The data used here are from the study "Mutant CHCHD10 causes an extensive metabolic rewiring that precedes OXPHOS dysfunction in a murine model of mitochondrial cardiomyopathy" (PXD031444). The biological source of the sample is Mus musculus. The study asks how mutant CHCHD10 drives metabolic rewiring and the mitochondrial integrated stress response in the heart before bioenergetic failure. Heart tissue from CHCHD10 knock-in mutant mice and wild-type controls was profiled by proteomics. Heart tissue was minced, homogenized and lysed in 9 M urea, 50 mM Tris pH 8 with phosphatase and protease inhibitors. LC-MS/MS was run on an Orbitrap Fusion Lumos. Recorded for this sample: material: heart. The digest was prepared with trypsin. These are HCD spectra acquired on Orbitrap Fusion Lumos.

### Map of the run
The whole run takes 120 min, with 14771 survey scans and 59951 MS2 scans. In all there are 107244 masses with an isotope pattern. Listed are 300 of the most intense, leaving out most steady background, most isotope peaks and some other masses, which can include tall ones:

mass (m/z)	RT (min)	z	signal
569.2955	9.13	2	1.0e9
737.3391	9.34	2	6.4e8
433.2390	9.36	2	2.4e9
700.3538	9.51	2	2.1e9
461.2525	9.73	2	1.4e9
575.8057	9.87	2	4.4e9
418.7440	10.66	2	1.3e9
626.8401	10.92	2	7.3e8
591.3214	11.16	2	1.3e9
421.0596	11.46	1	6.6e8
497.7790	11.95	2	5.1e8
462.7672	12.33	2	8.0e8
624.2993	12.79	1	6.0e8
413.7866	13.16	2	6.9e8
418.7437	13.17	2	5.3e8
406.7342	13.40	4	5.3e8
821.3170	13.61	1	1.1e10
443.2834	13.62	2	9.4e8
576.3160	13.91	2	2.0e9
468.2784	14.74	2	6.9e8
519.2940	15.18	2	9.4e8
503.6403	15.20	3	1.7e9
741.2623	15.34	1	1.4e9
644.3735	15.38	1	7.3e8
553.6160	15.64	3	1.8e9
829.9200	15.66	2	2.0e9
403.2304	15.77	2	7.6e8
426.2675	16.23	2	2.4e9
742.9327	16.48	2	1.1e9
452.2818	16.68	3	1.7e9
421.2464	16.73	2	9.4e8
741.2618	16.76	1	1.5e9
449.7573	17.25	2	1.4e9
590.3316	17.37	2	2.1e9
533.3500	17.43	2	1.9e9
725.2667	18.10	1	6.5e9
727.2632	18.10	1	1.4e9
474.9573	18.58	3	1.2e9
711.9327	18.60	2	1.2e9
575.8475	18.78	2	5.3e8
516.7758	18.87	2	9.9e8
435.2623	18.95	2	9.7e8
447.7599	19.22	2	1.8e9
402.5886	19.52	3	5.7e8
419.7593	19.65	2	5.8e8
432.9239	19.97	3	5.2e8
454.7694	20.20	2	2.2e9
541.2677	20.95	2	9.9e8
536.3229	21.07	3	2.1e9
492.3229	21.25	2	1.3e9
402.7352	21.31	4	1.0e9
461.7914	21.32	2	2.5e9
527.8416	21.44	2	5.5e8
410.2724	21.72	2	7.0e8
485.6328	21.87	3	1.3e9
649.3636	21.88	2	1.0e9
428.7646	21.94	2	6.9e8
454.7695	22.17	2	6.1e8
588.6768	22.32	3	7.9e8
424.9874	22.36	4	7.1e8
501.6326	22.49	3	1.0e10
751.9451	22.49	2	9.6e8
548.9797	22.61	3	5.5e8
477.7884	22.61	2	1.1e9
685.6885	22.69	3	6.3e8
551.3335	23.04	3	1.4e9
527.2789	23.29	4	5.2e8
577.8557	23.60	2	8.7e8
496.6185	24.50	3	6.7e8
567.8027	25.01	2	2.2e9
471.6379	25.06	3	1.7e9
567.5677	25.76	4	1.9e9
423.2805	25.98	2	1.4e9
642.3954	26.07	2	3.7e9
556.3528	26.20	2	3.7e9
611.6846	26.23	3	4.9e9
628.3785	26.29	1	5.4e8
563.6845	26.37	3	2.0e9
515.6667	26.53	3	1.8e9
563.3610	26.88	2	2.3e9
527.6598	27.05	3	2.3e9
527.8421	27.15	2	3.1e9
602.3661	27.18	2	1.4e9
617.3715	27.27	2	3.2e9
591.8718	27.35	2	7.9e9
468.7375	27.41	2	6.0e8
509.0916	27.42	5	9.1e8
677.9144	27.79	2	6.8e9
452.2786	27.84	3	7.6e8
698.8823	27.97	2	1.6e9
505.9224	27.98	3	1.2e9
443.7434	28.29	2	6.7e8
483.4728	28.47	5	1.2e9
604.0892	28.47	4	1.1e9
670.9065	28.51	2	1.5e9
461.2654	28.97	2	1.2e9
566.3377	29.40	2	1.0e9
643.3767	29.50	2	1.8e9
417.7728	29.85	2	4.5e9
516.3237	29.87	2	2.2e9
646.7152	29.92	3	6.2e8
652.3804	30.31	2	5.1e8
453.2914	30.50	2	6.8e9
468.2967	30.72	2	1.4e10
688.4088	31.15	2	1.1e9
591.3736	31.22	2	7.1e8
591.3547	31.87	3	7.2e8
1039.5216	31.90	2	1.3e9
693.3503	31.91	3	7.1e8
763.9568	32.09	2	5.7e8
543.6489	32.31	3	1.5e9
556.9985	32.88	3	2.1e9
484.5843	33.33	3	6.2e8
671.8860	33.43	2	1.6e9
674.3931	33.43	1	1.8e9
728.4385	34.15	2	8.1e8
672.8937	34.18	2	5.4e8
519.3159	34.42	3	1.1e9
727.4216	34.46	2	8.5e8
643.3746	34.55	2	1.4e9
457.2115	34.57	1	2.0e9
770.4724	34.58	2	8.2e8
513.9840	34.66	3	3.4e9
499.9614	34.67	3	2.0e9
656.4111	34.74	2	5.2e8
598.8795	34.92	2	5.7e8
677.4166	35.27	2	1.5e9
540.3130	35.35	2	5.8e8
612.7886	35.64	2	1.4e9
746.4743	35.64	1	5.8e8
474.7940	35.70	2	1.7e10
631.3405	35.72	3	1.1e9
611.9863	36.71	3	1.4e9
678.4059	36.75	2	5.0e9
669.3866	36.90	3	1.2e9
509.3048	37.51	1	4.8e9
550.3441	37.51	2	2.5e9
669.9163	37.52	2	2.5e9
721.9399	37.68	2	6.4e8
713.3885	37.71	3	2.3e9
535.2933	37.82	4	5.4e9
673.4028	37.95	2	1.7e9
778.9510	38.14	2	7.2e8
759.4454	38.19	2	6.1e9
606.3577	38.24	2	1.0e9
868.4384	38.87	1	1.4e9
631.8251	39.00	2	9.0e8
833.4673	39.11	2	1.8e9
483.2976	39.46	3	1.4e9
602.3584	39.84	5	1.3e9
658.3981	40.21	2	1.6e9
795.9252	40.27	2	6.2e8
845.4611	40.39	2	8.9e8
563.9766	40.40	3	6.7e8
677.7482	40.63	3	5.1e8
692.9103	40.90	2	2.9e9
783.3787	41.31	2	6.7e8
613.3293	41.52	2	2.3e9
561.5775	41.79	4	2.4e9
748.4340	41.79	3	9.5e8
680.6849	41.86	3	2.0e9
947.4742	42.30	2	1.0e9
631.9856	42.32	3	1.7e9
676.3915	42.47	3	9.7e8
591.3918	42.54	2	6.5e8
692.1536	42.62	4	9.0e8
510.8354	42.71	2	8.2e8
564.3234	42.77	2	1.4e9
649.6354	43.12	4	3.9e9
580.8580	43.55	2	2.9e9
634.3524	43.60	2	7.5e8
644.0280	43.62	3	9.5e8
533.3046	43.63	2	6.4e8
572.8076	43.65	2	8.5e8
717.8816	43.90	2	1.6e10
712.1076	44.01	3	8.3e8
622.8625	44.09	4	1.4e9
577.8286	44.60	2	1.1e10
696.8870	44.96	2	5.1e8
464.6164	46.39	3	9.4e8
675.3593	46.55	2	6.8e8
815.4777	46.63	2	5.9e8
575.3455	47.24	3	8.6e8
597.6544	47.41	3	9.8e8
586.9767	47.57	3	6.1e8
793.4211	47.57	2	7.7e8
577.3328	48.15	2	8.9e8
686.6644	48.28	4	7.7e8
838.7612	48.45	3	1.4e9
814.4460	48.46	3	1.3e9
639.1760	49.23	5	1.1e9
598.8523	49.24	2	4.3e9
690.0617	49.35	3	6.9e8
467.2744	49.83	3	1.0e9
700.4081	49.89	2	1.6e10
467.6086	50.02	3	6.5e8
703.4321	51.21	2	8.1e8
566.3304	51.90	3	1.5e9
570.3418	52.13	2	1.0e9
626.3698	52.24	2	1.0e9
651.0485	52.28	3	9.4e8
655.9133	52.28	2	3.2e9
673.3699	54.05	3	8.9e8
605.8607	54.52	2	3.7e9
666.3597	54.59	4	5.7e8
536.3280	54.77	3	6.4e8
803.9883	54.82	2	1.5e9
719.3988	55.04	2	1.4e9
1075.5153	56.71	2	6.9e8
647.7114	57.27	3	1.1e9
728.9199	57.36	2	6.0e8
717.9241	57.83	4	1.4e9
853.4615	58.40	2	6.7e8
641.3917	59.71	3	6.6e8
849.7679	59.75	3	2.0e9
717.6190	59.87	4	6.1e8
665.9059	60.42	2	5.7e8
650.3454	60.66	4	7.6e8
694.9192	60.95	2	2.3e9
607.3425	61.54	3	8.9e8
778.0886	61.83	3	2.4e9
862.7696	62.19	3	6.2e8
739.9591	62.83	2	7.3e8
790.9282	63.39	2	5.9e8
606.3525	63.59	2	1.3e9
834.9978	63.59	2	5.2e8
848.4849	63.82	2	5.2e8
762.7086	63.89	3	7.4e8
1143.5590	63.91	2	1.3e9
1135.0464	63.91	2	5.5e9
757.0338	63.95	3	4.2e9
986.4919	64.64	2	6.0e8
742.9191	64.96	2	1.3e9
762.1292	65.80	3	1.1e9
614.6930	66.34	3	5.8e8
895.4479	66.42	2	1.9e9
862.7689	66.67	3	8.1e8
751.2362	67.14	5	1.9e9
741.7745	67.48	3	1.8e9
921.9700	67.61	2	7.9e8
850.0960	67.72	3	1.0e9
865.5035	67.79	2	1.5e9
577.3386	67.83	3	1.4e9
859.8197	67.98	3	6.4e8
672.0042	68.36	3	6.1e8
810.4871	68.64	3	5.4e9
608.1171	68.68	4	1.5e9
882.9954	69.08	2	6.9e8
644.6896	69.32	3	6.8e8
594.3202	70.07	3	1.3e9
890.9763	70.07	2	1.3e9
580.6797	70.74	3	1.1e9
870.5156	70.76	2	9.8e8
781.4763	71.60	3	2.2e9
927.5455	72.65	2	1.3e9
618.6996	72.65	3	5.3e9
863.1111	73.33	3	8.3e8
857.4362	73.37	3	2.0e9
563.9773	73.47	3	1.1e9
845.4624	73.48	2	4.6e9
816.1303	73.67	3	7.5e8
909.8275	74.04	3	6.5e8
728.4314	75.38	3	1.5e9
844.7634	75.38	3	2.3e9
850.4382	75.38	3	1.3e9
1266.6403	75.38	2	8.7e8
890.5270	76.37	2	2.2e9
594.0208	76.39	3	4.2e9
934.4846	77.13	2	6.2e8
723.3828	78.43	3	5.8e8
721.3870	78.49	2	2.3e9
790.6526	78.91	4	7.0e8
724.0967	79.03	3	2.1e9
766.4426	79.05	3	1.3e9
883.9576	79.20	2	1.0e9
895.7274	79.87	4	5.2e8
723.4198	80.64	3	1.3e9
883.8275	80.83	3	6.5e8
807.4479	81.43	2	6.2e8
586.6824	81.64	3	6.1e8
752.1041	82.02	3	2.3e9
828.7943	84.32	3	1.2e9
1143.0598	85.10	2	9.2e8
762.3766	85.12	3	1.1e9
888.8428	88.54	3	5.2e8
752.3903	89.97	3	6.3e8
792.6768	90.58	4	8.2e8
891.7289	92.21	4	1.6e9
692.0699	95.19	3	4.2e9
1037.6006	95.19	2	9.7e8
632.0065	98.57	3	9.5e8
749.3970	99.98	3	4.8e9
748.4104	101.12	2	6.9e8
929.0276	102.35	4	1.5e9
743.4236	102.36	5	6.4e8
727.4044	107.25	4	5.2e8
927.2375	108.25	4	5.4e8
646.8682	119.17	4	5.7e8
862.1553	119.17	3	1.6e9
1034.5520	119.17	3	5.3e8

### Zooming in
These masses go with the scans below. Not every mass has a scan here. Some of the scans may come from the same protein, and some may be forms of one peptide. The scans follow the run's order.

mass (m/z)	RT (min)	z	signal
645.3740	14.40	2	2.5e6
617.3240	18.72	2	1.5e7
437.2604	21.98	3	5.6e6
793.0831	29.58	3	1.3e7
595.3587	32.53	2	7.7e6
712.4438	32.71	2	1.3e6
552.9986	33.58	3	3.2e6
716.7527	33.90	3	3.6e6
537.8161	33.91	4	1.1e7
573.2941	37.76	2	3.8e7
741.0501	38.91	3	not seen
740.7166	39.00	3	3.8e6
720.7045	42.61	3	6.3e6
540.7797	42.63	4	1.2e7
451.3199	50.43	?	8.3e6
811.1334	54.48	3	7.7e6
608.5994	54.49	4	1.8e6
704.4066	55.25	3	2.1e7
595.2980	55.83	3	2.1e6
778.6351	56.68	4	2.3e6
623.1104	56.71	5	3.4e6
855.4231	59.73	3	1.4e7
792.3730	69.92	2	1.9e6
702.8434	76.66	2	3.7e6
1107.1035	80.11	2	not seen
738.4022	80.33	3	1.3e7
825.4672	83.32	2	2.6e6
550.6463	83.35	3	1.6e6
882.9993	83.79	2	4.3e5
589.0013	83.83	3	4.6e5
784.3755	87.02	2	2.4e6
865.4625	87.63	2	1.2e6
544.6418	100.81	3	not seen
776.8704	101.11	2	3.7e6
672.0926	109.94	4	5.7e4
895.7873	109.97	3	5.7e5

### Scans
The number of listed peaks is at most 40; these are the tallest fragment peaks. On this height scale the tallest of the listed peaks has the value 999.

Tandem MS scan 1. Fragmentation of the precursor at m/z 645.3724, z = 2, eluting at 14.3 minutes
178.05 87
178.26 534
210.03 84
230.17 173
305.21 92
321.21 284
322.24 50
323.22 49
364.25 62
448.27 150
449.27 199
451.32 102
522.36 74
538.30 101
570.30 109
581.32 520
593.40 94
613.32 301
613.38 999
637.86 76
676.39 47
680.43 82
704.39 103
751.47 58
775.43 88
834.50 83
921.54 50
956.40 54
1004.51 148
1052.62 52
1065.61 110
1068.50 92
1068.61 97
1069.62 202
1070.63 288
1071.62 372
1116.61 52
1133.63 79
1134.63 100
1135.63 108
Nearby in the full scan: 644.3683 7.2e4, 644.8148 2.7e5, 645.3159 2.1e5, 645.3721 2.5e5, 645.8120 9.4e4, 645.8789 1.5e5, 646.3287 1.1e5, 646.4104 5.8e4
Sequence: [TMTpro]-SM[Oxidation]ASAAK[TMTpro]
Confidence: good, 90%
Lower-ranked matches: nothing close
From: Cytochrome c oxidase subunit 6A2, mitochondrial (Cox6a2, P43023)
Annotation:
  451.32 y1
  522.36 y2
  593.40 y3
  680.43 y4
  751.47 y5
  834.50 y6-CH4SO
  704.39 b5-CH4SO
  775.43 b6-CH4SO
  364.25 a1
  613.38 prec-CH4SO++
  305.21 whole tag

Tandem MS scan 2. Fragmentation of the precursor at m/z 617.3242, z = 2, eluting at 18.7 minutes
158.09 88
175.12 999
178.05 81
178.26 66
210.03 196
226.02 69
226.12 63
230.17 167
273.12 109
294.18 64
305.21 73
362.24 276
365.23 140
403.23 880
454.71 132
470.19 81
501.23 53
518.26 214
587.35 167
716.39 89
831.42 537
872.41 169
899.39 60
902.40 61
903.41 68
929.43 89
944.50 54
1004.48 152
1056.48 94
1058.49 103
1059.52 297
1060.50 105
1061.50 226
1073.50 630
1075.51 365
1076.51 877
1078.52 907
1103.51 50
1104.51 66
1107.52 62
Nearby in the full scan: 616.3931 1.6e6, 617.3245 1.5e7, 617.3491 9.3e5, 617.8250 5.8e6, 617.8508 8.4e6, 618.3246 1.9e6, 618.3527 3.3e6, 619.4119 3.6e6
Sequence: [TMTpro]-GPQEDLDR
Confidence: firm, 99%
Lower-ranked matches: nothing close
From: Malonyl-CoA-acyl carrier protein transacylase, mitochondrial (Mcat, Q8R3F5)
Annotation:
  175.12 y1
  403.23 y3
  518.26 y4
  872.41 y7
  362.24 b1
  587.35 b3
  716.39 b4
  831.42 b5
  944.50 b6
  158.09 y1-NH3
  273.12 y2-NH3
  501.23 y4-NH3
  226.12 PQ internal
  470.19 PQED internal
  305.21 whole tag

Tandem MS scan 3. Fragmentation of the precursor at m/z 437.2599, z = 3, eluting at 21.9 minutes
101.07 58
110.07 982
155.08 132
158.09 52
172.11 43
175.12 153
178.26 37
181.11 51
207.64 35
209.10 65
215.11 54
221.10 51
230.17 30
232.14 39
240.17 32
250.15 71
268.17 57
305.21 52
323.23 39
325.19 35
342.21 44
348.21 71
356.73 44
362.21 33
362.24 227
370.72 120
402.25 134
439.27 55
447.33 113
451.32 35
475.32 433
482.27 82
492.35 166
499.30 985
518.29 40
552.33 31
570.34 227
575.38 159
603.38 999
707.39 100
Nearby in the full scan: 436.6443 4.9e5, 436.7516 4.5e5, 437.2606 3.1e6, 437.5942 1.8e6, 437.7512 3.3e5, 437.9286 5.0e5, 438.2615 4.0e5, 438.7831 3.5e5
Sequence: [TMTpro]-GLQHAPGIGR
Confidence: firm, 99%
Lower-ranked matches: nothing close
From: FAD-dependent oxidoreductase domain-containing protein 1 (Foxred1, Q3TQB2)
Annotation:
  175.12 y1
  232.14 y2
  402.25 y4
  499.30 y5
  250.15 y5++
  570.34 y6
  707.39 y7
  362.24 b1
  475.32 b2
  603.38 b3
  370.72 b4++
  158.09 y1-NH3
  215.11 y2-NH3
  482.27 y5-NH3
  362.21 b4-NH3++
  447.33 a2
  575.38 a3
  155.08 PG internal
  181.11 HA-CO internal
  209.10 HA internal
  268.17 PGI internal
  325.19 PGIG internal
  101.07 Imm-Q
  110.07 Imm-H
  305.21 whole tag

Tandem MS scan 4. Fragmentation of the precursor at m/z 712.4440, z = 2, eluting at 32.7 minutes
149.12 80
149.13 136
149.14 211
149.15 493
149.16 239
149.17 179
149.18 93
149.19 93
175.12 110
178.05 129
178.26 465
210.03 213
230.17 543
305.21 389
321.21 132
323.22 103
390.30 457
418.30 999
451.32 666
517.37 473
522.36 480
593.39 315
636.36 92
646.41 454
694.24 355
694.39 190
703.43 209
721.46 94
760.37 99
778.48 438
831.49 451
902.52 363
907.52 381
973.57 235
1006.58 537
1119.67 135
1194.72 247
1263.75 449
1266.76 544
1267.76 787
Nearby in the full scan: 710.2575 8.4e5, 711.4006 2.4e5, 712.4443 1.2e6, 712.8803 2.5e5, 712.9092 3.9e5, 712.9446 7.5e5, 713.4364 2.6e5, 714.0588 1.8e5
Sequence: [TMTpro]-IVEGQAAK[TMTpro]
Confidence: firm, 99%
Lower-ranked matches: nothing close
From: tRNA-splicing endonuclease subunit Sen34 (Tsen34, Q8BMZ5)
Annotation:
  451.32 y1
  522.36 y2
  593.39 y3
  721.46 y4
  778.48 y5
  907.52 y6
  1006.58 y7
  418.30 b1
  517.37 b2
  646.41 b3
  703.43 b4
  831.49 b5
  902.52 b6
  973.57 b7
  390.30 a1
  305.21 whole tag

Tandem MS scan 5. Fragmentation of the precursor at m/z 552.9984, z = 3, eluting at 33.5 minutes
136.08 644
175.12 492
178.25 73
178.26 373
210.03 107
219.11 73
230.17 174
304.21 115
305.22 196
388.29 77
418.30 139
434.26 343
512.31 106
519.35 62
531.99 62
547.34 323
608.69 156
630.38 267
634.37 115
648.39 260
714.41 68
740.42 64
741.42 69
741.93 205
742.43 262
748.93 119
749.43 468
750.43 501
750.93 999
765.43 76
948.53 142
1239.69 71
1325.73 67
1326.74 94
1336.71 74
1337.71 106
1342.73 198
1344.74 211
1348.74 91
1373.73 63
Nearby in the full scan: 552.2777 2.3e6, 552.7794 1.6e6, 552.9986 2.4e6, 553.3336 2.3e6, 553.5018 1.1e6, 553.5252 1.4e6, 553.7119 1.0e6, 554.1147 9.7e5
Sequence: [TMTpro]-LSETSIK[TMTpro]DR
Confidence: good, 90%
Lower-ranked matches: nothing close
From: LIM domain and actin-binding protein 1 (Lima1, Q9ERG0)
Annotation:
  175.12 y1
  512.31 y6++
  1239.69 y8
  418.30 b1
  634.37 b3
  741.93 b8++
  305.22 whole tag
  742.43 b8++ M+1

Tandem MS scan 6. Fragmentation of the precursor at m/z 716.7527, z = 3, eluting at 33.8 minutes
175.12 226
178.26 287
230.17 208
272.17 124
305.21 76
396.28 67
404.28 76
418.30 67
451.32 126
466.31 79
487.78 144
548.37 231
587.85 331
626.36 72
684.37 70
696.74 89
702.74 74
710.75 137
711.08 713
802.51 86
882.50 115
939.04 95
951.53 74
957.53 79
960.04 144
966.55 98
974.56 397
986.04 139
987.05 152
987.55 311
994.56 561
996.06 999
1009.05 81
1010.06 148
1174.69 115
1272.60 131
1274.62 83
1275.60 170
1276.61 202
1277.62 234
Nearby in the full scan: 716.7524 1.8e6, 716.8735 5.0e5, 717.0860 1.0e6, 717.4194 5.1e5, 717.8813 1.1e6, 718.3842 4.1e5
Sequence: [TMTpro]-VRIEGDNENK[TMTpro]LPR
Confidence: firm, 99%
Lower-ranked matches: nothing close
From: RNA-binding protein FXR1 (Fxr1, Q61584)
Annotation:
  175.12 y1
  272.17 y2
  466.31 y5++
  1174.69 y7
  587.85 y7++
  404.28 b1
  802.51 b4
  974.56 b6
  487.78 b6++
  882.50 b10++
  939.04 b11++
  957.53 b6-NH3
  710.75 prec-H2O+++
  711.08 prec-NH3+++
  305.21 whole tag

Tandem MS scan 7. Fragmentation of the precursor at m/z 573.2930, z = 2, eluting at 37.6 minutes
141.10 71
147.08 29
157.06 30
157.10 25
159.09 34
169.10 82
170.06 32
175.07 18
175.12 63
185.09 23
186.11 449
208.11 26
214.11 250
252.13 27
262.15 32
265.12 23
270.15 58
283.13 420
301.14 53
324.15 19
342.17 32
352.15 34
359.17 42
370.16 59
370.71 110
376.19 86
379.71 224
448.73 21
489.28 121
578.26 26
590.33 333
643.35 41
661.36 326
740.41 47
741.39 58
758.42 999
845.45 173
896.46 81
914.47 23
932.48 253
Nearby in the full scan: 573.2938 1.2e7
Sequence: unknown

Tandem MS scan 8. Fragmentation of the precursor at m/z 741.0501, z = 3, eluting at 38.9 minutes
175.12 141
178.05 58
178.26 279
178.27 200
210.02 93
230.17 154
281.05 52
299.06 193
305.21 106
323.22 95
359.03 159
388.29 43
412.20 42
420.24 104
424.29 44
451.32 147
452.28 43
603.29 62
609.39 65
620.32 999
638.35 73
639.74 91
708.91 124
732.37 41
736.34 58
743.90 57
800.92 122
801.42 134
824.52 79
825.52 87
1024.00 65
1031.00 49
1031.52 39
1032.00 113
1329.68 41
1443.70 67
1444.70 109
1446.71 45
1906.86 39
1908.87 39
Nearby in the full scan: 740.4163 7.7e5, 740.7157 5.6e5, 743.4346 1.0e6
Sequence: [TMTpro]-FGEYHK[TMTpro]DDPNSFR via the M+1 peak
Confidence: good, 85%
Lower-ranked matches: nothing close
From: Protein transport protein Sec23A (Sec23a, Q01405)
Annotation:
  175.12 y1
  620.32 y5
  452.28 b1
  638.35 b3
  801.42 b4
  800.92 b8++
  603.29 y5-NH3
  424.29 a1
  305.21 whole tag

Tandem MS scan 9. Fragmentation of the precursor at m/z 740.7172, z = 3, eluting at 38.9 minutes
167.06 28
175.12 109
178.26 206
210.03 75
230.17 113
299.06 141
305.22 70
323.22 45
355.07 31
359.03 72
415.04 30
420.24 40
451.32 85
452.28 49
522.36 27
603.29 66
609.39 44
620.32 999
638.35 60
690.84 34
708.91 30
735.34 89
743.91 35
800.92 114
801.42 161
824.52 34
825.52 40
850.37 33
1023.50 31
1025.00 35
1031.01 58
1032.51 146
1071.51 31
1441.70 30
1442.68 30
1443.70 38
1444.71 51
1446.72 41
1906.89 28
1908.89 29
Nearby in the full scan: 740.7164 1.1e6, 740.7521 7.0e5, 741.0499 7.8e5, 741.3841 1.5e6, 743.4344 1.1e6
Sequence: [TMTpro]-FGEYHK[TMTpro]DDPNSFR
Confidence: firm, 99%
Lower-ranked matches: nothing close
From: Protein transport protein Sec23A (Sec23a, Q01405)
Annotation:
  175.12 y1
  620.32 y5
  735.34 y6
  850.37 y7
  452.28 b1
  638.35 b3
  801.42 b4
  800.92 b8++
  603.29 y5-NH3
  305.22 whole tag

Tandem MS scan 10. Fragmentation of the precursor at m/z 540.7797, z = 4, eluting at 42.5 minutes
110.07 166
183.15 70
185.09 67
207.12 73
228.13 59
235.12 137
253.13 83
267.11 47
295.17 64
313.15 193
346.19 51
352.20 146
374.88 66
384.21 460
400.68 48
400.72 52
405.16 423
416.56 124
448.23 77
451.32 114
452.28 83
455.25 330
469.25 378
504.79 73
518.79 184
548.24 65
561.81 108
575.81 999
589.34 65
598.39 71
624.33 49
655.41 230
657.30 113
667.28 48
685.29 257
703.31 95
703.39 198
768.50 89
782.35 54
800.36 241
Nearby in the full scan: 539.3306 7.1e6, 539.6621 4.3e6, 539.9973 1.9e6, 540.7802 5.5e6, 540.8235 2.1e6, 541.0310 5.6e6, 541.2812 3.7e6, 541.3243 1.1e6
Sequence: [TMTpro]-FHNPHVNPLPTGYEHP
Confidence: firm, 99%
Lower-ranked matches: nothing close
From: Cytochrome c oxidase subunit 6A2, mitochondrial (Cox6a2, P43023)
Annotation:
  253.13 y2
  703.31 y6
  800.36 y7
  400.68 y7++
  452.28 b1
  589.34 b2
  295.17 b2++
  703.39 b3
  352.20 b3++
  400.72 b4++
  469.25 b5++
  518.79 b6++
  346.19 b6+++
  575.81 b7++
  384.21 b7+++
  624.33 b8++
  416.56 b8+++
  235.12 y2-H2O
  685.29 y6-H2O
  782.35 y7-H2O
  267.11 EH internal
  448.23 NPHV internal
  548.24 PTGYE internal
  110.07 Imm-H

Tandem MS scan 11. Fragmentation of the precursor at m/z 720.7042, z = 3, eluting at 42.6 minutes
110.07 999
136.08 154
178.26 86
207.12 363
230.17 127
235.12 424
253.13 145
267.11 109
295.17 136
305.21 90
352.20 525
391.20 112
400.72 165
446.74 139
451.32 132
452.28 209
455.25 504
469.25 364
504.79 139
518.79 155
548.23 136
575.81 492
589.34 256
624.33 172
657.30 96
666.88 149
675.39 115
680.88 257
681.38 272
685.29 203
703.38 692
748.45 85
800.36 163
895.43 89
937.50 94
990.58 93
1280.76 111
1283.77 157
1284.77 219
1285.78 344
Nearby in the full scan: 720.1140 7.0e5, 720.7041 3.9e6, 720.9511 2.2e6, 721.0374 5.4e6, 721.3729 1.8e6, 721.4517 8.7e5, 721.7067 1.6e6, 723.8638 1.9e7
The same neutral mass as scan 10, in a different charge state and at about the same time. Shared peaks include scan 10's b3++, b4++, b5++, b6++, b7++, b8++, y2 and y7.
Sequence: [TMTpro]-FHNPHVNPLPTGYEHP
Confidence: firm, 99%
Lower-ranked matches: nothing close
From: Cytochrome c oxidase subunit 6A2, mitochondrial (Cox6a2, P43023)
Annotation:
  253.13 y2
  800.36 y7
  452.28 b1
  589.34 b2
  295.17 b2++
  703.38 b3
  352.20 b3++
  400.72 b4++
  937.50 b5
  469.25 b5++
  518.79 b6++
  575.81 b7++
  624.33 b8++
  680.88 b9++
  235.12 y2-H2O
  685.29 y6-H2O
  895.43 y8-H2O
  675.39 a3
  267.11 EH internal
  548.23 PTGYE internal
  110.07 Imm-H
  136.08 Imm-Y
  305.21 whole tag
  681.38 b9++ M+1

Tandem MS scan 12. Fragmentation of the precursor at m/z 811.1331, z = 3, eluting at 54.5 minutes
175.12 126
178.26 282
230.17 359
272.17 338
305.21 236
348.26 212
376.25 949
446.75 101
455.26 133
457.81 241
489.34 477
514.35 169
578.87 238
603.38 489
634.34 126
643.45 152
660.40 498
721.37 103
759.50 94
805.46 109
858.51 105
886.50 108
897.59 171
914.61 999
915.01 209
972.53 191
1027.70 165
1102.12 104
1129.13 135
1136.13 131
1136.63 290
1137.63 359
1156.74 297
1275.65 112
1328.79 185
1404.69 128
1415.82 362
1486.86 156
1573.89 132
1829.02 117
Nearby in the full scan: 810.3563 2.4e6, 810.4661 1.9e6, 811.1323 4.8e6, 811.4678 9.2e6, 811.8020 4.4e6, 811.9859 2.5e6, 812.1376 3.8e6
Sequence: [TMTpro]-AINGPTSASGDEIPK[TMTpro]LPR
Confidence: firm, 99%
Lower-ranked matches: nothing close
From: RNA-binding protein FXR1 (Fxr1, Q61584)
Annotation:
  175.12 y1
  272.17 y2
  914.61 y5
  457.81 y5++
  1027.70 y6
  514.35 y6++
  1156.74 y7
  578.87 y7++
  1328.79 y9
  1415.82 y10
  1486.86 y11
  1573.89 y12
  886.50 y14++
  1829.02 y15
  915.01 y15++
  376.25 b1
  489.34 b2
  603.38 b3
  660.40 b4
  858.51 b6
  1275.65 b11
  1404.69 b12
  897.59 y5-NH3
  348.26 a1
  805.46 prec-NH3+++
  643.45 IPK[TMTpro] internal
  305.21 whole tag

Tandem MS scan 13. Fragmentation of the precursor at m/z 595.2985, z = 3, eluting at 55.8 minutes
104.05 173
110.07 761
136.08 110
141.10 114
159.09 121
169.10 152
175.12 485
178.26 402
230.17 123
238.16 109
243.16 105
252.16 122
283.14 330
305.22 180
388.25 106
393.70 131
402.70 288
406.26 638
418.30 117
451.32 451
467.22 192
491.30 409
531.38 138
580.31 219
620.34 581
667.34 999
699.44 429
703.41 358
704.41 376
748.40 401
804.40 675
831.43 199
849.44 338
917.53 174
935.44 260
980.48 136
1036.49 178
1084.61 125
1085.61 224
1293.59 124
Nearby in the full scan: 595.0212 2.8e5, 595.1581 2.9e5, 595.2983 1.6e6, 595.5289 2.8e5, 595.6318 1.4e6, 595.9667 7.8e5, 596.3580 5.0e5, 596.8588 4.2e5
Sequence: [TMTpro]-WEQTMHSIYER
Confidence: firm, 99%
Lower-ranked matches: nothing close
From: Malonyl-CoA-acyl carrier protein transacylase, mitochondrial (Mcat, Q8R3F5)
Annotation:
  175.12 y1
  467.22 y3
  580.31 y4
  667.34 y5
  804.40 y6
  402.70 y6++
  935.44 y7
  1036.49 y8
  1293.59 y10
  491.30 b1
  620.34 b2
  748.40 b3
  849.44 b4
  980.48 b5
  393.70 y6-H2O++
  831.43 b4-H2O
  104.05 Imm-M
  110.07 Imm-H
  136.08 Imm-Y
  159.09 Imm-W
  305.22 whole tag

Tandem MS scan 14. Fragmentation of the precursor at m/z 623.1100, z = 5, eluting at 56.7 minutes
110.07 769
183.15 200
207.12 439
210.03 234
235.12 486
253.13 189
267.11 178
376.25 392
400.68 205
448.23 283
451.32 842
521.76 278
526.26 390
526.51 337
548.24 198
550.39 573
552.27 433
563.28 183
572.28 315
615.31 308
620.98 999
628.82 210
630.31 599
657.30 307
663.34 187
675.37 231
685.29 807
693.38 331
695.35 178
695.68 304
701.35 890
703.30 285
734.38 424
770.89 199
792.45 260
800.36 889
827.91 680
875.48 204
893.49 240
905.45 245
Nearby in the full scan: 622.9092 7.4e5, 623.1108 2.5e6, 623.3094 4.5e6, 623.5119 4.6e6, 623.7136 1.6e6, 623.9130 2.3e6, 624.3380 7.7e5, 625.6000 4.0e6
Compared with scan 11, the neutral mass is about 951.42 Da heavier. Recurring here: scan 11's y2 and y7. Moved by the same mass, divided by the ion's charge: scan 11's b2++ to 770.89 (b11++ here), b3++ to 827.91 (b12++ here).
Sequence: [TMTpro]-AWGDGNHTLFHNPHVNPLPTGYEHP
Confidence: firm, 99%
Lower-ranked matches: nothing close
From: Cytochrome c oxidase subunit 6A2, mitochondrial (Cox6a2, P43023)
Annotation:
  253.13 y2
  703.30 y6
  800.36 y7
  400.68 y7++
  376.25 b1
  734.38 b4
  905.45 b6
  521.76 b7++
  572.28 b8++
  628.82 b9++
  770.89 b11++
  827.91 b12++
  552.27 b12+++
  630.31 b14+++
  663.34 b15+++
  701.35 b16+++
  235.12 y2-H2O
  685.29 y6-H2O
  563.28 b8-H2O++
  267.11 EH internal
  448.23 NPHV internal
  548.24 PTGYE internal
  110.07 Imm-H

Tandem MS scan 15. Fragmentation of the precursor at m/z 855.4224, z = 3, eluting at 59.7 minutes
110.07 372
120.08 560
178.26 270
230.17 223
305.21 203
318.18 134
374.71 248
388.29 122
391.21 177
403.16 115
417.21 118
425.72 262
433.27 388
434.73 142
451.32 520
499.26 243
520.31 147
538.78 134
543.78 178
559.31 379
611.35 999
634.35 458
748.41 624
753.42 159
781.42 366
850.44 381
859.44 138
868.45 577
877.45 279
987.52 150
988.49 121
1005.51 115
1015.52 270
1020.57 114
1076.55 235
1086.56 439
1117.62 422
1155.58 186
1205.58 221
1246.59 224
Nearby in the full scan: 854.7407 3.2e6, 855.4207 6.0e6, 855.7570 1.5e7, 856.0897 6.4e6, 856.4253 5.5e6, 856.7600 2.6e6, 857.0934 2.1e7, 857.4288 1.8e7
Sequence: [TMTpro]-QSNFSFAC[Carbamidomethyl]LEAQEHC[Carbamidomethyl]K[TMTpro]
Confidence: firm, 99%
Lower-ranked matches: nothing close
From: Malonyl-CoA-acyl carrier protein transacylase, mitochondrial (Mcat, Q8R3F5)
Annotation:
  451.32 y1
  611.35 y2
  748.41 y3
  374.71 y3++
  877.45 y4
  1005.51 y5
  1076.55 y6
  538.78 y6++
  1205.58 y7
  433.27 b1
  520.31 b2
  634.35 b3
  781.42 b4
  868.45 b5
  1015.52 b6
  1086.56 b7
  1246.59 b8
  859.44 y4-H2O
  988.49 y5-NH3
  850.44 b5-H2O
  753.42 a4
  987.52 a6
  403.16 C[Carbamidomethyl]LE internal
  110.07 Imm-H
  120.08 Imm-F
  305.21 whole tag

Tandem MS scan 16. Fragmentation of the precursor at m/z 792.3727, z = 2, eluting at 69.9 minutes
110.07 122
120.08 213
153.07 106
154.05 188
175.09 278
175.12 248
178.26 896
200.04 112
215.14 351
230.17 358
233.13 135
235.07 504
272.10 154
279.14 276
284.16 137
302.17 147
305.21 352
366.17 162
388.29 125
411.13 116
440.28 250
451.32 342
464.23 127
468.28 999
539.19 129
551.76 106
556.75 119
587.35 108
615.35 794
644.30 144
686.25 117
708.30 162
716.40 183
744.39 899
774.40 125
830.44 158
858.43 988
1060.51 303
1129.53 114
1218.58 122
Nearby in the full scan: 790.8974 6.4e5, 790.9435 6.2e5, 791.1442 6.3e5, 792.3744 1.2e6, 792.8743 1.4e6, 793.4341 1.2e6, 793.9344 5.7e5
Sequence: [TMTpro]-YFENW[Oxidation]SASM[Oxidation]I
Confidence: good, 90%
Lower-ranked matches: nothing close
From: Cytochrome c oxidase subunit 2 (Mtco2, P00405)
Annotation:
  279.14 y2
  366.17 y3
  468.28 b1
  615.35 b2
  744.39 b3
  858.43 b4
  1060.51 b5
  1218.58 b7
  215.14 y2-CH4SO
  302.17 y3-CH4SO
  708.30 y6-H2O
  1129.53 b6-H2O
  440.28 a1
  587.35 a2
  716.40 a3
  830.44 a4
  235.07 SM[Oxidation] internal
  120.08 Imm-F
  305.21 whole tag

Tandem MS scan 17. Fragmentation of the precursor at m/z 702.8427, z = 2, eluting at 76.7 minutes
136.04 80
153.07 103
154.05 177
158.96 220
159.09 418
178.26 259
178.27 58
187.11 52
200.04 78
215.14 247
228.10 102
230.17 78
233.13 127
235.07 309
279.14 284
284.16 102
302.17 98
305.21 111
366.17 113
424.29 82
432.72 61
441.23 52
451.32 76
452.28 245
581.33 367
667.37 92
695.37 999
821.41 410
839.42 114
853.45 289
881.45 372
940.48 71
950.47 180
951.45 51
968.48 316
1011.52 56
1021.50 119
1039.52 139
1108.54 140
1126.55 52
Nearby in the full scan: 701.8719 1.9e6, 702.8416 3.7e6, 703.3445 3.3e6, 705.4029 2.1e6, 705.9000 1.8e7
Relative to scan 16, this peptide measures about 179.06 Da lighter. Shared peaks include that scan's y2 and y3. Moved by the same mass: scan 16's b5 to 881.45 (b4 here), b7 to 1039.52 (b6 here).
Sequence: [TMTpro]-FENWSASM[Oxidation]I
Confidence: firm, 99%
Lower-ranked matches: nothing close
From: Cytochrome c oxidase subunit 2 (Mtco2, P00405)
Annotation:
  279.14 y2
  366.17 y3
  452.28 b1
  581.33 b2
  695.37 b3
  881.45 b4
  968.48 b5
  1039.52 b6
  1126.55 b7
  215.14 y2-CH4SO
  302.17 y3-CH4SO
  950.47 b5-H2O
  951.45 b5-NH3
  1021.50 b6-H2O
  1108.54 b7-H2O
  424.29 a1
  667.37 a3
  853.45 a4
  940.48 a5
  1011.52 a6
  235.07 SM[Oxidation] internal
  159.09 Imm-W
  305.21 whole tag

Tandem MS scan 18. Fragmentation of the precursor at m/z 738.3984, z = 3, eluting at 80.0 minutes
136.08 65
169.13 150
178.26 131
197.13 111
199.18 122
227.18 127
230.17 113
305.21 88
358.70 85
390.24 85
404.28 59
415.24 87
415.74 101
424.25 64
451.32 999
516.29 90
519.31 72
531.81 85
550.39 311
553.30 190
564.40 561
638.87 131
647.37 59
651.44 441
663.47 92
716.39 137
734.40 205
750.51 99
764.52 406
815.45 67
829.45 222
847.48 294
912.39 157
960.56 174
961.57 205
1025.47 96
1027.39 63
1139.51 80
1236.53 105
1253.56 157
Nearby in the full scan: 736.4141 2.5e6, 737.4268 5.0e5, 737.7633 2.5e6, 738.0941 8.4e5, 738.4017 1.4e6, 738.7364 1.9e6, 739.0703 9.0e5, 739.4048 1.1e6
Sequence: ILYMM[Oxidation]DEINNPVLTVK[TMTpro]
Confidence: tentative, 55%
Lower-ranked matches: ILYM[Oxidation]MDEINNPVLTVK[TMTpro], tentative, 45%
Localization is not certain.
From: Cytochrome c oxidase subunit 2 (Mtco2, P00405)
Annotation for the leading candidate:
  451.32 y1
  550.39 y2
  651.44 y3
  764.52 y4
  227.18 b2
  390.24 b3
  912.39 b7
  1025.47 b8
  1139.51 b9
  1253.56 b10
  1236.53 b10-NH3
  199.18 a2
  169.13 PV-CO internal
  197.13 PV internal
  136.08 Imm-Y
  305.21 whole tag

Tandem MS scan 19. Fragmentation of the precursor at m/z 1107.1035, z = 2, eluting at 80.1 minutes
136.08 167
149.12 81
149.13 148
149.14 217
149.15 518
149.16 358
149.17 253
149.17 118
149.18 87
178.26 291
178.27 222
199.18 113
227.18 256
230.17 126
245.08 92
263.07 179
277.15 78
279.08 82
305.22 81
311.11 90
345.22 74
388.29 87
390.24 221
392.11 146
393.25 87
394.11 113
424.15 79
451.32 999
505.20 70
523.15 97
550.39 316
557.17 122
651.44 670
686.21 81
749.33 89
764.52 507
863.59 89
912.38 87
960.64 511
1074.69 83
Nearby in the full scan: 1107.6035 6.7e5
Sequence: ILYMM[Oxidation]DEINNPVLTVK[TMTpro]
Confidence: tentative, 60%
Lower-ranked matches: ILYM[Oxidation]MDEINNPVLTVK[TMTpro], speculative, 35%
Localization is not certain.
From: Cytochrome c oxidase subunit 2 (Mtco2, P00405)
Annotation for the leading candidate:
  451.32 y1
  550.39 y2
  651.44 y3
  764.52 y4
  863.59 y5
  960.64 y6
  1074.69 y7
  227.18 b2
  390.24 b3
  912.38 b7
  199.18 a2
  245.08 DE internal
  263.07 M[Oxidation]D internal
  277.15 LY internal
  279.08 MM[Oxidation] internal
  392.11 M[Oxidation]DE internal
  394.11 MM[Oxidation]D internal
  505.20 M[Oxidation]DEI internal
  523.15 MM[Oxidation]DE internal
  557.17 YMM[Oxidation]D internal
  136.08 Imm-Y
  305.22 whole tag

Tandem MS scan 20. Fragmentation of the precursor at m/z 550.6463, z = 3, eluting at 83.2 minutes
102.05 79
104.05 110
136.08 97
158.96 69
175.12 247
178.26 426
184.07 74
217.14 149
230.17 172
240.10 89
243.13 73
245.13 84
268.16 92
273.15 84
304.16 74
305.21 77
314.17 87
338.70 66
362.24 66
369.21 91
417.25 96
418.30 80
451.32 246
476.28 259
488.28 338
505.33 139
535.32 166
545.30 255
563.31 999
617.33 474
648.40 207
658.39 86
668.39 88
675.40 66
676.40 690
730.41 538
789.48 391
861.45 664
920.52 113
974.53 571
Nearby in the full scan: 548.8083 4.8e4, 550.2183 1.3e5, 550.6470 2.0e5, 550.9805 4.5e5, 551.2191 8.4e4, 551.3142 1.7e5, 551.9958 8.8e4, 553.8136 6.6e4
Sequence: [TMTpro]-GNSIIMLEALER
Confidence: firm, 99%
Lower-ranked matches: nothing close
From: Small nuclear ribonucleoprotein G (Snrpg, P62309)
Annotation:
  175.12 y1
  304.16 y2
  417.25 y3
  488.28 y4
  617.33 y5
  730.41 y6
  861.45 y7
  974.53 y8
  362.24 b1
  476.28 b2
  563.31 b3
  676.40 b4
  789.48 b5
  920.52 b6
  545.30 b3-H2O
  658.39 b4-H2O
  535.32 a3
  648.40 a4
  217.14 IM-CO internal
  243.13 LE internal
  245.13 IM internal
  314.17 LEA internal
  102.05 Imm-E
  104.05 Imm-M
  305.21 whole tag

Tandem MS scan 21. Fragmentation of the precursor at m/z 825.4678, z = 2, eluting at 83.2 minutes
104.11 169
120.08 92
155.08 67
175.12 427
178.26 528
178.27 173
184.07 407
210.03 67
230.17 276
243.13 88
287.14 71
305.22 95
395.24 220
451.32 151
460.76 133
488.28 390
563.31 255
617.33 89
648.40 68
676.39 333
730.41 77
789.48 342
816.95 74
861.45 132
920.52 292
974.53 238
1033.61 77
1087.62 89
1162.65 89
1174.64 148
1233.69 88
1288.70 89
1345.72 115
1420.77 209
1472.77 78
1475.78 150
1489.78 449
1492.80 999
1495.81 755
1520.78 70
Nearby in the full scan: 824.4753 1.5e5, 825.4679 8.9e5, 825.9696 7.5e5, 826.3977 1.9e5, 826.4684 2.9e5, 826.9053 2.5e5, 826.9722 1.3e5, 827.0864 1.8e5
Same neutral mass as scan 20, at another charge and at about the same time. Recurring here: that scan's b5, b6, y1, y4, y5, y6, y7 and y8.
Sequence: [TMTpro]-GNSIIMLEALER
Confidence: firm, 99%
Lower-ranked matches: nothing close
From: Small nuclear ribonucleoprotein G (Snrpg, P62309)
Annotation:
  175.12 y1
  488.28 y4
  617.33 y5
  730.41 y6
  861.45 y7
  974.53 y8
  1087.62 y9
  1174.64 y10
  1288.70 y11
  563.31 b3
  676.39 b4
  789.48 b5
  920.52 b6
  1033.61 b7
  1162.65 b8
  1233.69 b9
  287.14 y2-NH3
  648.40 a4
  816.95 prec-NH3++
  305.22 whole tag

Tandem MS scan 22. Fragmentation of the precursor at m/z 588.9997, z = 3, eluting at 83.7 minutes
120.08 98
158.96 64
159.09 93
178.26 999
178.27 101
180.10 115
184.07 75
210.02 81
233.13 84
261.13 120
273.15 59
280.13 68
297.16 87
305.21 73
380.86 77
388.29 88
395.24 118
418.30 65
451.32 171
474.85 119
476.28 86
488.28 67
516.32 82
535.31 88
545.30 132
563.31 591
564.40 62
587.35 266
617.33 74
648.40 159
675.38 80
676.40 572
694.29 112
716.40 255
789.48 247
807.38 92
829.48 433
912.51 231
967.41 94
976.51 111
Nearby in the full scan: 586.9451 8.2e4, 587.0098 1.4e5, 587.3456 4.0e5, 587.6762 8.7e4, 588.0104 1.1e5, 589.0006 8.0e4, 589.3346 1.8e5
Against scan 21, the neutral mass is about 115.06 Da heavier. Recurring here: scan 21's b3, b4 and b5. Moved by the same mass: that scan's y7 to 976.51 (y8 here).
Sequence: [TMTpro]-GNSIIM[Oxidation]LEALERV
Confidence: firm, 99%
Lower-ranked matches: nothing close
From: Small nuclear ribonucleoprotein G (Snrpg, P62309)
Annotation:
  516.32 y4
  587.35 y5
  716.40 y6
  829.48 y7
  976.51 y8
  545.30 y9++
  476.28 b2
  563.31 b3
  676.40 b4
  789.48 b5
  912.51 y8-CH4SO
  535.31 a3
  648.40 a4
  233.13 IM[Oxidation]-CO internal
  261.13 IM[Oxidation] internal
  305.21 whole tag

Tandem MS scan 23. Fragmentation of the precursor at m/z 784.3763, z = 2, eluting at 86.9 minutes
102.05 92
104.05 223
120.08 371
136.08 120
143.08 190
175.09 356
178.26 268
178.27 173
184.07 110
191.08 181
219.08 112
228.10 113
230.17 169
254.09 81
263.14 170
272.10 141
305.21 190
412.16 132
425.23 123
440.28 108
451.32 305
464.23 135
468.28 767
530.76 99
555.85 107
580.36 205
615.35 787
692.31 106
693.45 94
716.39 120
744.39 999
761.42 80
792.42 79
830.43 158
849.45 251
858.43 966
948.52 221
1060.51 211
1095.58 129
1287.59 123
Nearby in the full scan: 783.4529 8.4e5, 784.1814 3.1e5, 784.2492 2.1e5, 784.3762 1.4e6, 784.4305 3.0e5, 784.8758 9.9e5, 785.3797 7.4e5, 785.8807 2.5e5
Relative to scan 16, the neutral mass is about 15.99 Da lighter. Recurring here: that scan's b1, b2, b3, b4 and b5. Shifted by that mass: that scan's y2 to 263.14.
Sequence: [TMTpro]-YFENW[Oxidation]SASMI
Confidence: good, 90%
Lower-ranked matches: nothing close
From: Cytochrome c oxidase subunit 2 (Mtco2, P00405)
Annotation:
  263.14 y2
  468.28 b1
  615.35 b2
  744.39 b3
  858.43 b4
  1060.51 b5
  692.31 y6-H2O
  1287.59 b8-H2O
  440.28 a1
  716.39 a3
  830.43 a4
  191.08 SM-CO internal
  219.08 SM internal
  102.05 Imm-E
  104.05 Imm-M
  120.08 Imm-F
  136.08 Imm-Y
  305.21 whole tag

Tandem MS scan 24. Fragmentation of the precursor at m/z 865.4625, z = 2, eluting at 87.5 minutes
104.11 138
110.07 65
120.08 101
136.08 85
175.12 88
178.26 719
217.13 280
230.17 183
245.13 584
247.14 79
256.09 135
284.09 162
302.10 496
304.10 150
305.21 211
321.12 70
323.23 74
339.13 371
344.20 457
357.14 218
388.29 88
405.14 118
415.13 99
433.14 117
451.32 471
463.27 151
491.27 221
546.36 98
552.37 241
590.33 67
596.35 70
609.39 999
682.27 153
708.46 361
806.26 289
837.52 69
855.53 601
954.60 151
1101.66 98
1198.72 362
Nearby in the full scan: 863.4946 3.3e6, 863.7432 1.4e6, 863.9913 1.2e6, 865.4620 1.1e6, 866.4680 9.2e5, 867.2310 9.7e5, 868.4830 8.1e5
Sequence: EDGMVPFVFVGTK[TMTpro]
Confidence: firm, 99%
Lower-ranked matches: nothing close
From: RNA-binding protein FXR1 (Fxr1, Q61584)
Annotation:
  451.32 y1
  552.37 y2
  609.39 y3
  708.46 y4
  855.53 y5
  954.60 y6
  1101.66 y7
  1198.72 y8
  302.10 b3
  433.14 b4
  837.52 y5-H2O
  284.09 b3-H2O
  415.13 b4-H2O
  405.14 a4
  217.13 PF-CO internal
  245.13 PF internal
  247.14 FV internal
  304.10 DGM internal
  344.20 VPF internal
  491.27 PFVF internal
  590.33 PFVFV internal
  120.08 Imm-F
  305.21 whole tag

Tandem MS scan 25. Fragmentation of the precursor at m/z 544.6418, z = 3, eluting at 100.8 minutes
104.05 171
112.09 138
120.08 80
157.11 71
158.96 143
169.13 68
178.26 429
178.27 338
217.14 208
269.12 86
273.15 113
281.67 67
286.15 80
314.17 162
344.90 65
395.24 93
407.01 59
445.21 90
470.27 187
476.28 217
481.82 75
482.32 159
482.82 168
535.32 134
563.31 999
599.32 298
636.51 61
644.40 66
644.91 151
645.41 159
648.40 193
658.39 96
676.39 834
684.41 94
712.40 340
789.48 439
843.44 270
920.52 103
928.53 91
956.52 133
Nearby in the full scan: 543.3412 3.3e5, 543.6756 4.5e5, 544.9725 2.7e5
Relative to scan 20, the neutral mass is about 18.01 Da lighter. Shared peaks include that scan's b2, b3, b4, b5 and b6. Moved by the same mass: scan 20's y2 to 286.15, y4 to 470.27, y5 to 599.32, y6 to 712.40, y7 to 843.44.
Sequence: [TMTpro]-GNSIIMLEALE[Dehydrated]R
Confidence: fair, 70%
Lower-ranked matches: nothing close
From: Small nuclear ribonucleoprotein G (Snrpg, P62309), if the peptide is right
Annotation:
  286.15 y2
  470.27 y4
  599.32 y5
  712.40 y6
  843.44 y7
  956.52 y8
  476.28 b2
  563.31 b3
  676.39 b4
  789.48 b5
  920.52 b6
  157.11 y1-H2O
  269.12 y2-NH3
  658.39 b4-H2O
  648.40 a4
  314.17 LEA internal
  445.21 MLEA internal
  104.05 Imm-M
  112.09 Imm-R-NH3

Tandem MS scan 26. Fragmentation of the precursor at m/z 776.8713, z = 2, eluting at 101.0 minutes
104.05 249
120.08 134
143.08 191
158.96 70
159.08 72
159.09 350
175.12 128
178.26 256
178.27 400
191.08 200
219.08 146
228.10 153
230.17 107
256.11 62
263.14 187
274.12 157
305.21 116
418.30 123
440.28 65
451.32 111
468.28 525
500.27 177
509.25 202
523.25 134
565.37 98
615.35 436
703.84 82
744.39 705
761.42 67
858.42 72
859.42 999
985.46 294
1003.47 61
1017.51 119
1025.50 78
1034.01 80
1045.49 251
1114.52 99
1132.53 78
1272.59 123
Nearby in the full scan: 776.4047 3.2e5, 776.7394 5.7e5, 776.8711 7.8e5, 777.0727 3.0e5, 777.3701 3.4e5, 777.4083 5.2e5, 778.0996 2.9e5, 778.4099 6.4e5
Against scan 23, this peptide measures about 15.01 Da lighter. Recurring here: scan 23's b1, b2, b3 and y2. Moved by the same mass: that scan's b5 to 1045.49.
Sequence: [TMTpro]-YFEN[Deamidated]WSASMI
Confidence: firm, 99%
Lower-ranked matches: nothing close
From: Cytochrome c oxidase subunit 2 (Mtco2, P00405)
Annotation:
  263.14 y2
  468.28 b1
  615.35 b2
  744.39 b3
  859.42 b4
  1045.49 b5
  1132.53 b6
  1114.52 b6-H2O
  1272.59 b8-H2O
  440.28 a1
  1017.51 a5
  159.08 SA internal
  191.08 SM-CO internal
  219.08 SM internal
  256.11 WS-H2O internal
  274.12 WS internal
  104.05 Imm-M
  120.08 Imm-F
  159.09 Imm-W
  305.21 whole tag

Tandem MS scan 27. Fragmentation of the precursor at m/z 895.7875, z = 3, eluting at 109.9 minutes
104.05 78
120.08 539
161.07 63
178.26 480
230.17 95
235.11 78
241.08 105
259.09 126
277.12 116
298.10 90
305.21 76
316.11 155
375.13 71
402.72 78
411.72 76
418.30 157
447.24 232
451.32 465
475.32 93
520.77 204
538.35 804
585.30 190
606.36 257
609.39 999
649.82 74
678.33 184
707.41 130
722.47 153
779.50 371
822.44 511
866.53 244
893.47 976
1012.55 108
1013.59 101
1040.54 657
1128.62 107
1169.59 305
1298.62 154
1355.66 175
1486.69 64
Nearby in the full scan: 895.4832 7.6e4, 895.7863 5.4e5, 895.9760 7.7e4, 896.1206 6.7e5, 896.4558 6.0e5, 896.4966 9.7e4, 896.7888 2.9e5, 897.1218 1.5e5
Sequence: [TMTpro]-LGMTDAFEEGMADFSGIASK[TMTpro]
Confidence: firm, 99%
Lower-ranked matches: nothing close
From: a variant or close relative of SPI3C (Serpinb6c, Q8VHQ0)
Annotation:
  451.32 y1
  538.35 y2
  609.39 y3
  722.47 y4
  779.50 y5
  866.53 y6
  1013.59 y7
  1128.62 y8
  418.30 b1
  475.32 b2
  606.36 b3
  707.41 b4
  822.44 b5
  893.47 b6
  1040.54 b7
  1169.59 b8
  1298.62 b9
  1355.66 b10
  1486.69 b11
  1012.55 a7
  235.11 FS internal
  241.08 EE-H2O internal
  259.09 EE internal
  277.12 FE internal
  298.10 EEG-H2O internal
  316.11 EEG internal
  375.13 GMAD internal
  104.05 Imm-M
  120.08 Imm-F
  305.21 whole tag

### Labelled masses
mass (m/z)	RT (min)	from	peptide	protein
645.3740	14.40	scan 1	[TMTpro]-SM[Oxidation]ASAAK[TMTpro]	Cox6a2
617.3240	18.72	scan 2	[TMTpro]-GPQEDLDR	Mcat
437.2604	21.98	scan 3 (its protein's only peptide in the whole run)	[TMTpro]-GLQHAPGIGR	Foxred1 (rests on one peptide)
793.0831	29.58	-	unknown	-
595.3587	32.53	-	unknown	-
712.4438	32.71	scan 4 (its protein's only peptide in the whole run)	[TMTpro]-IVEGQAAK[TMTpro]	Tsen34 (rests on one peptide)
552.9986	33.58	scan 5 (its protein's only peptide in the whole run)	[TMTpro]-LSETSIK[TMTpro]DR	Lima1 (rests on one peptide)
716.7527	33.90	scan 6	[TMTpro]-VRIEGDNENK[TMTpro]LPR	Fxr1
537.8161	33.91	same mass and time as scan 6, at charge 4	[TMTpro]-VRIEGDNENK[TMTpro]LPR	Fxr1
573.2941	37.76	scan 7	unknown	-
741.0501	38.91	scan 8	[TMTpro]-FGEYHK[TMTpro]DDPNSFR via the M+1 peak	Sec23a
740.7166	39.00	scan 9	[TMTpro]-FGEYHK[TMTpro]DDPNSFR	Sec23a
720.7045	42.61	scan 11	[TMTpro]-FHNPHVNPLPTGYEHP	Cox6a2
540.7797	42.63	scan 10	[TMTpro]-FHNPHVNPLPTGYEHP	Cox6a2
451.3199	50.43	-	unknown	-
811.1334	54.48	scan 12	[TMTpro]-AINGPTSASGDEIPK[TMTpro]LPR	Fxr1
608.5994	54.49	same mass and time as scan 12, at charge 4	[TMTpro]-AINGPTSASGDEIPK[TMTpro]LPR	Fxr1
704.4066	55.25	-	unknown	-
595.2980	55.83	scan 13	[TMTpro]-WEQTMHSIYER	Mcat
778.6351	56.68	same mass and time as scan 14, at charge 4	[TMTpro]-AWGDGNHTLFHNPHVNPLPTGYEHP	Cox6a2
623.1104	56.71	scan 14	[TMTpro]-AWGDGNHTLFHNPHVNPLPTGYEHP	Cox6a2
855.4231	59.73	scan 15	[TMTpro]-QSNFSFAC[Carbamidomethyl]LEAQEHC[Carbamidomethyl]K[TMTpro]	Mcat
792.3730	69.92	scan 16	[TMTpro]-YFENW[Oxidation]SASM[Oxidation]I	Mtco2
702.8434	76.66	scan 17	[TMTpro]-FENWSASM[Oxidation]I	Mtco2
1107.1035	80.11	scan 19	ILYMM[Oxidation]DEINNPVLTVK[TMTpro] (site uncertain)	Mtco2
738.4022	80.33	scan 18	ILYMM[Oxidation]DEINNPVLTVK[TMTpro] (site uncertain)	Mtco2
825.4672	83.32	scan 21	[TMTpro]-GNSIIMLEALER	Snrpg
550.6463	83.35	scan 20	[TMTpro]-GNSIIMLEALER	Snrpg
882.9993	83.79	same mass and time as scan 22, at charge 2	[TMTpro]-GNSIIM[Oxidation]LEALERV	Snrpg
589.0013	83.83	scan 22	[TMTpro]-GNSIIM[Oxidation]LEALERV	Snrpg
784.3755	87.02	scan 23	[TMTpro]-YFENW[Oxidation]SASMI	Mtco2
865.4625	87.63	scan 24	EDGMVPFVFVGTK[TMTpro]	Fxr1
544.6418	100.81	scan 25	[TMTpro]-GNSIIMLEALE[Dehydrated]R (uncertain)	Snrpg, if the peptide is right
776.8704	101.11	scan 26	[TMTpro]-YFEN[Deamidated]WSASMI	Mtco2
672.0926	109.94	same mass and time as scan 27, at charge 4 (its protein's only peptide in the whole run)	[TMTpro]-LGMTDAFEEGMADFSGIASK[TMTpro]	a variant or close relative of Serpinb6c (rests on one peptide)
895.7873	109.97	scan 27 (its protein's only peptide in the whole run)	[TMTpro]-LGMTDAFEEGMADFSGIASK[TMTpro]	a variant or close relative of Serpinb6c (rests on one peptide)

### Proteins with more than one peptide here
- Scans 1, 10, 11 and 14: 3 peptides of Cytochrome c oxidase subunit 6A2, mitochondrial (Cox6a2, P43023). These scans cover residues 11-17 and 73-97 of its 97 residues.
- Scans 2, 13 and 15: 3 peptides of Malonyl-CoA-acyl carrier protein transacylase, mitochondrial (Mcat, Q8R3F5). These scans cover residues 107-114, 199-214 and 324-334 of its 381 residues.
- Scans 6, 12 and 24: 3 peptides of RNA-binding protein FXR1 (Fxr1, Q61584). These scans cover residues 316-341 and 635-652 of its 677 residues.
- Scans 16, 17, 18, 19, 23 and 26: 3 peptides of Cytochrome c oxidase subunit 2 (Mtco2, P00405). These scans cover residues 83-98 and 218-227 of its 227 residues.
- Scans 20, 21 and 22: 2 peptides of Small nuclear ribonucleoprotein G (Snrpg, P62309). These scans cover residues 64-76 of its 76 residues. Scan 25 may belong here too.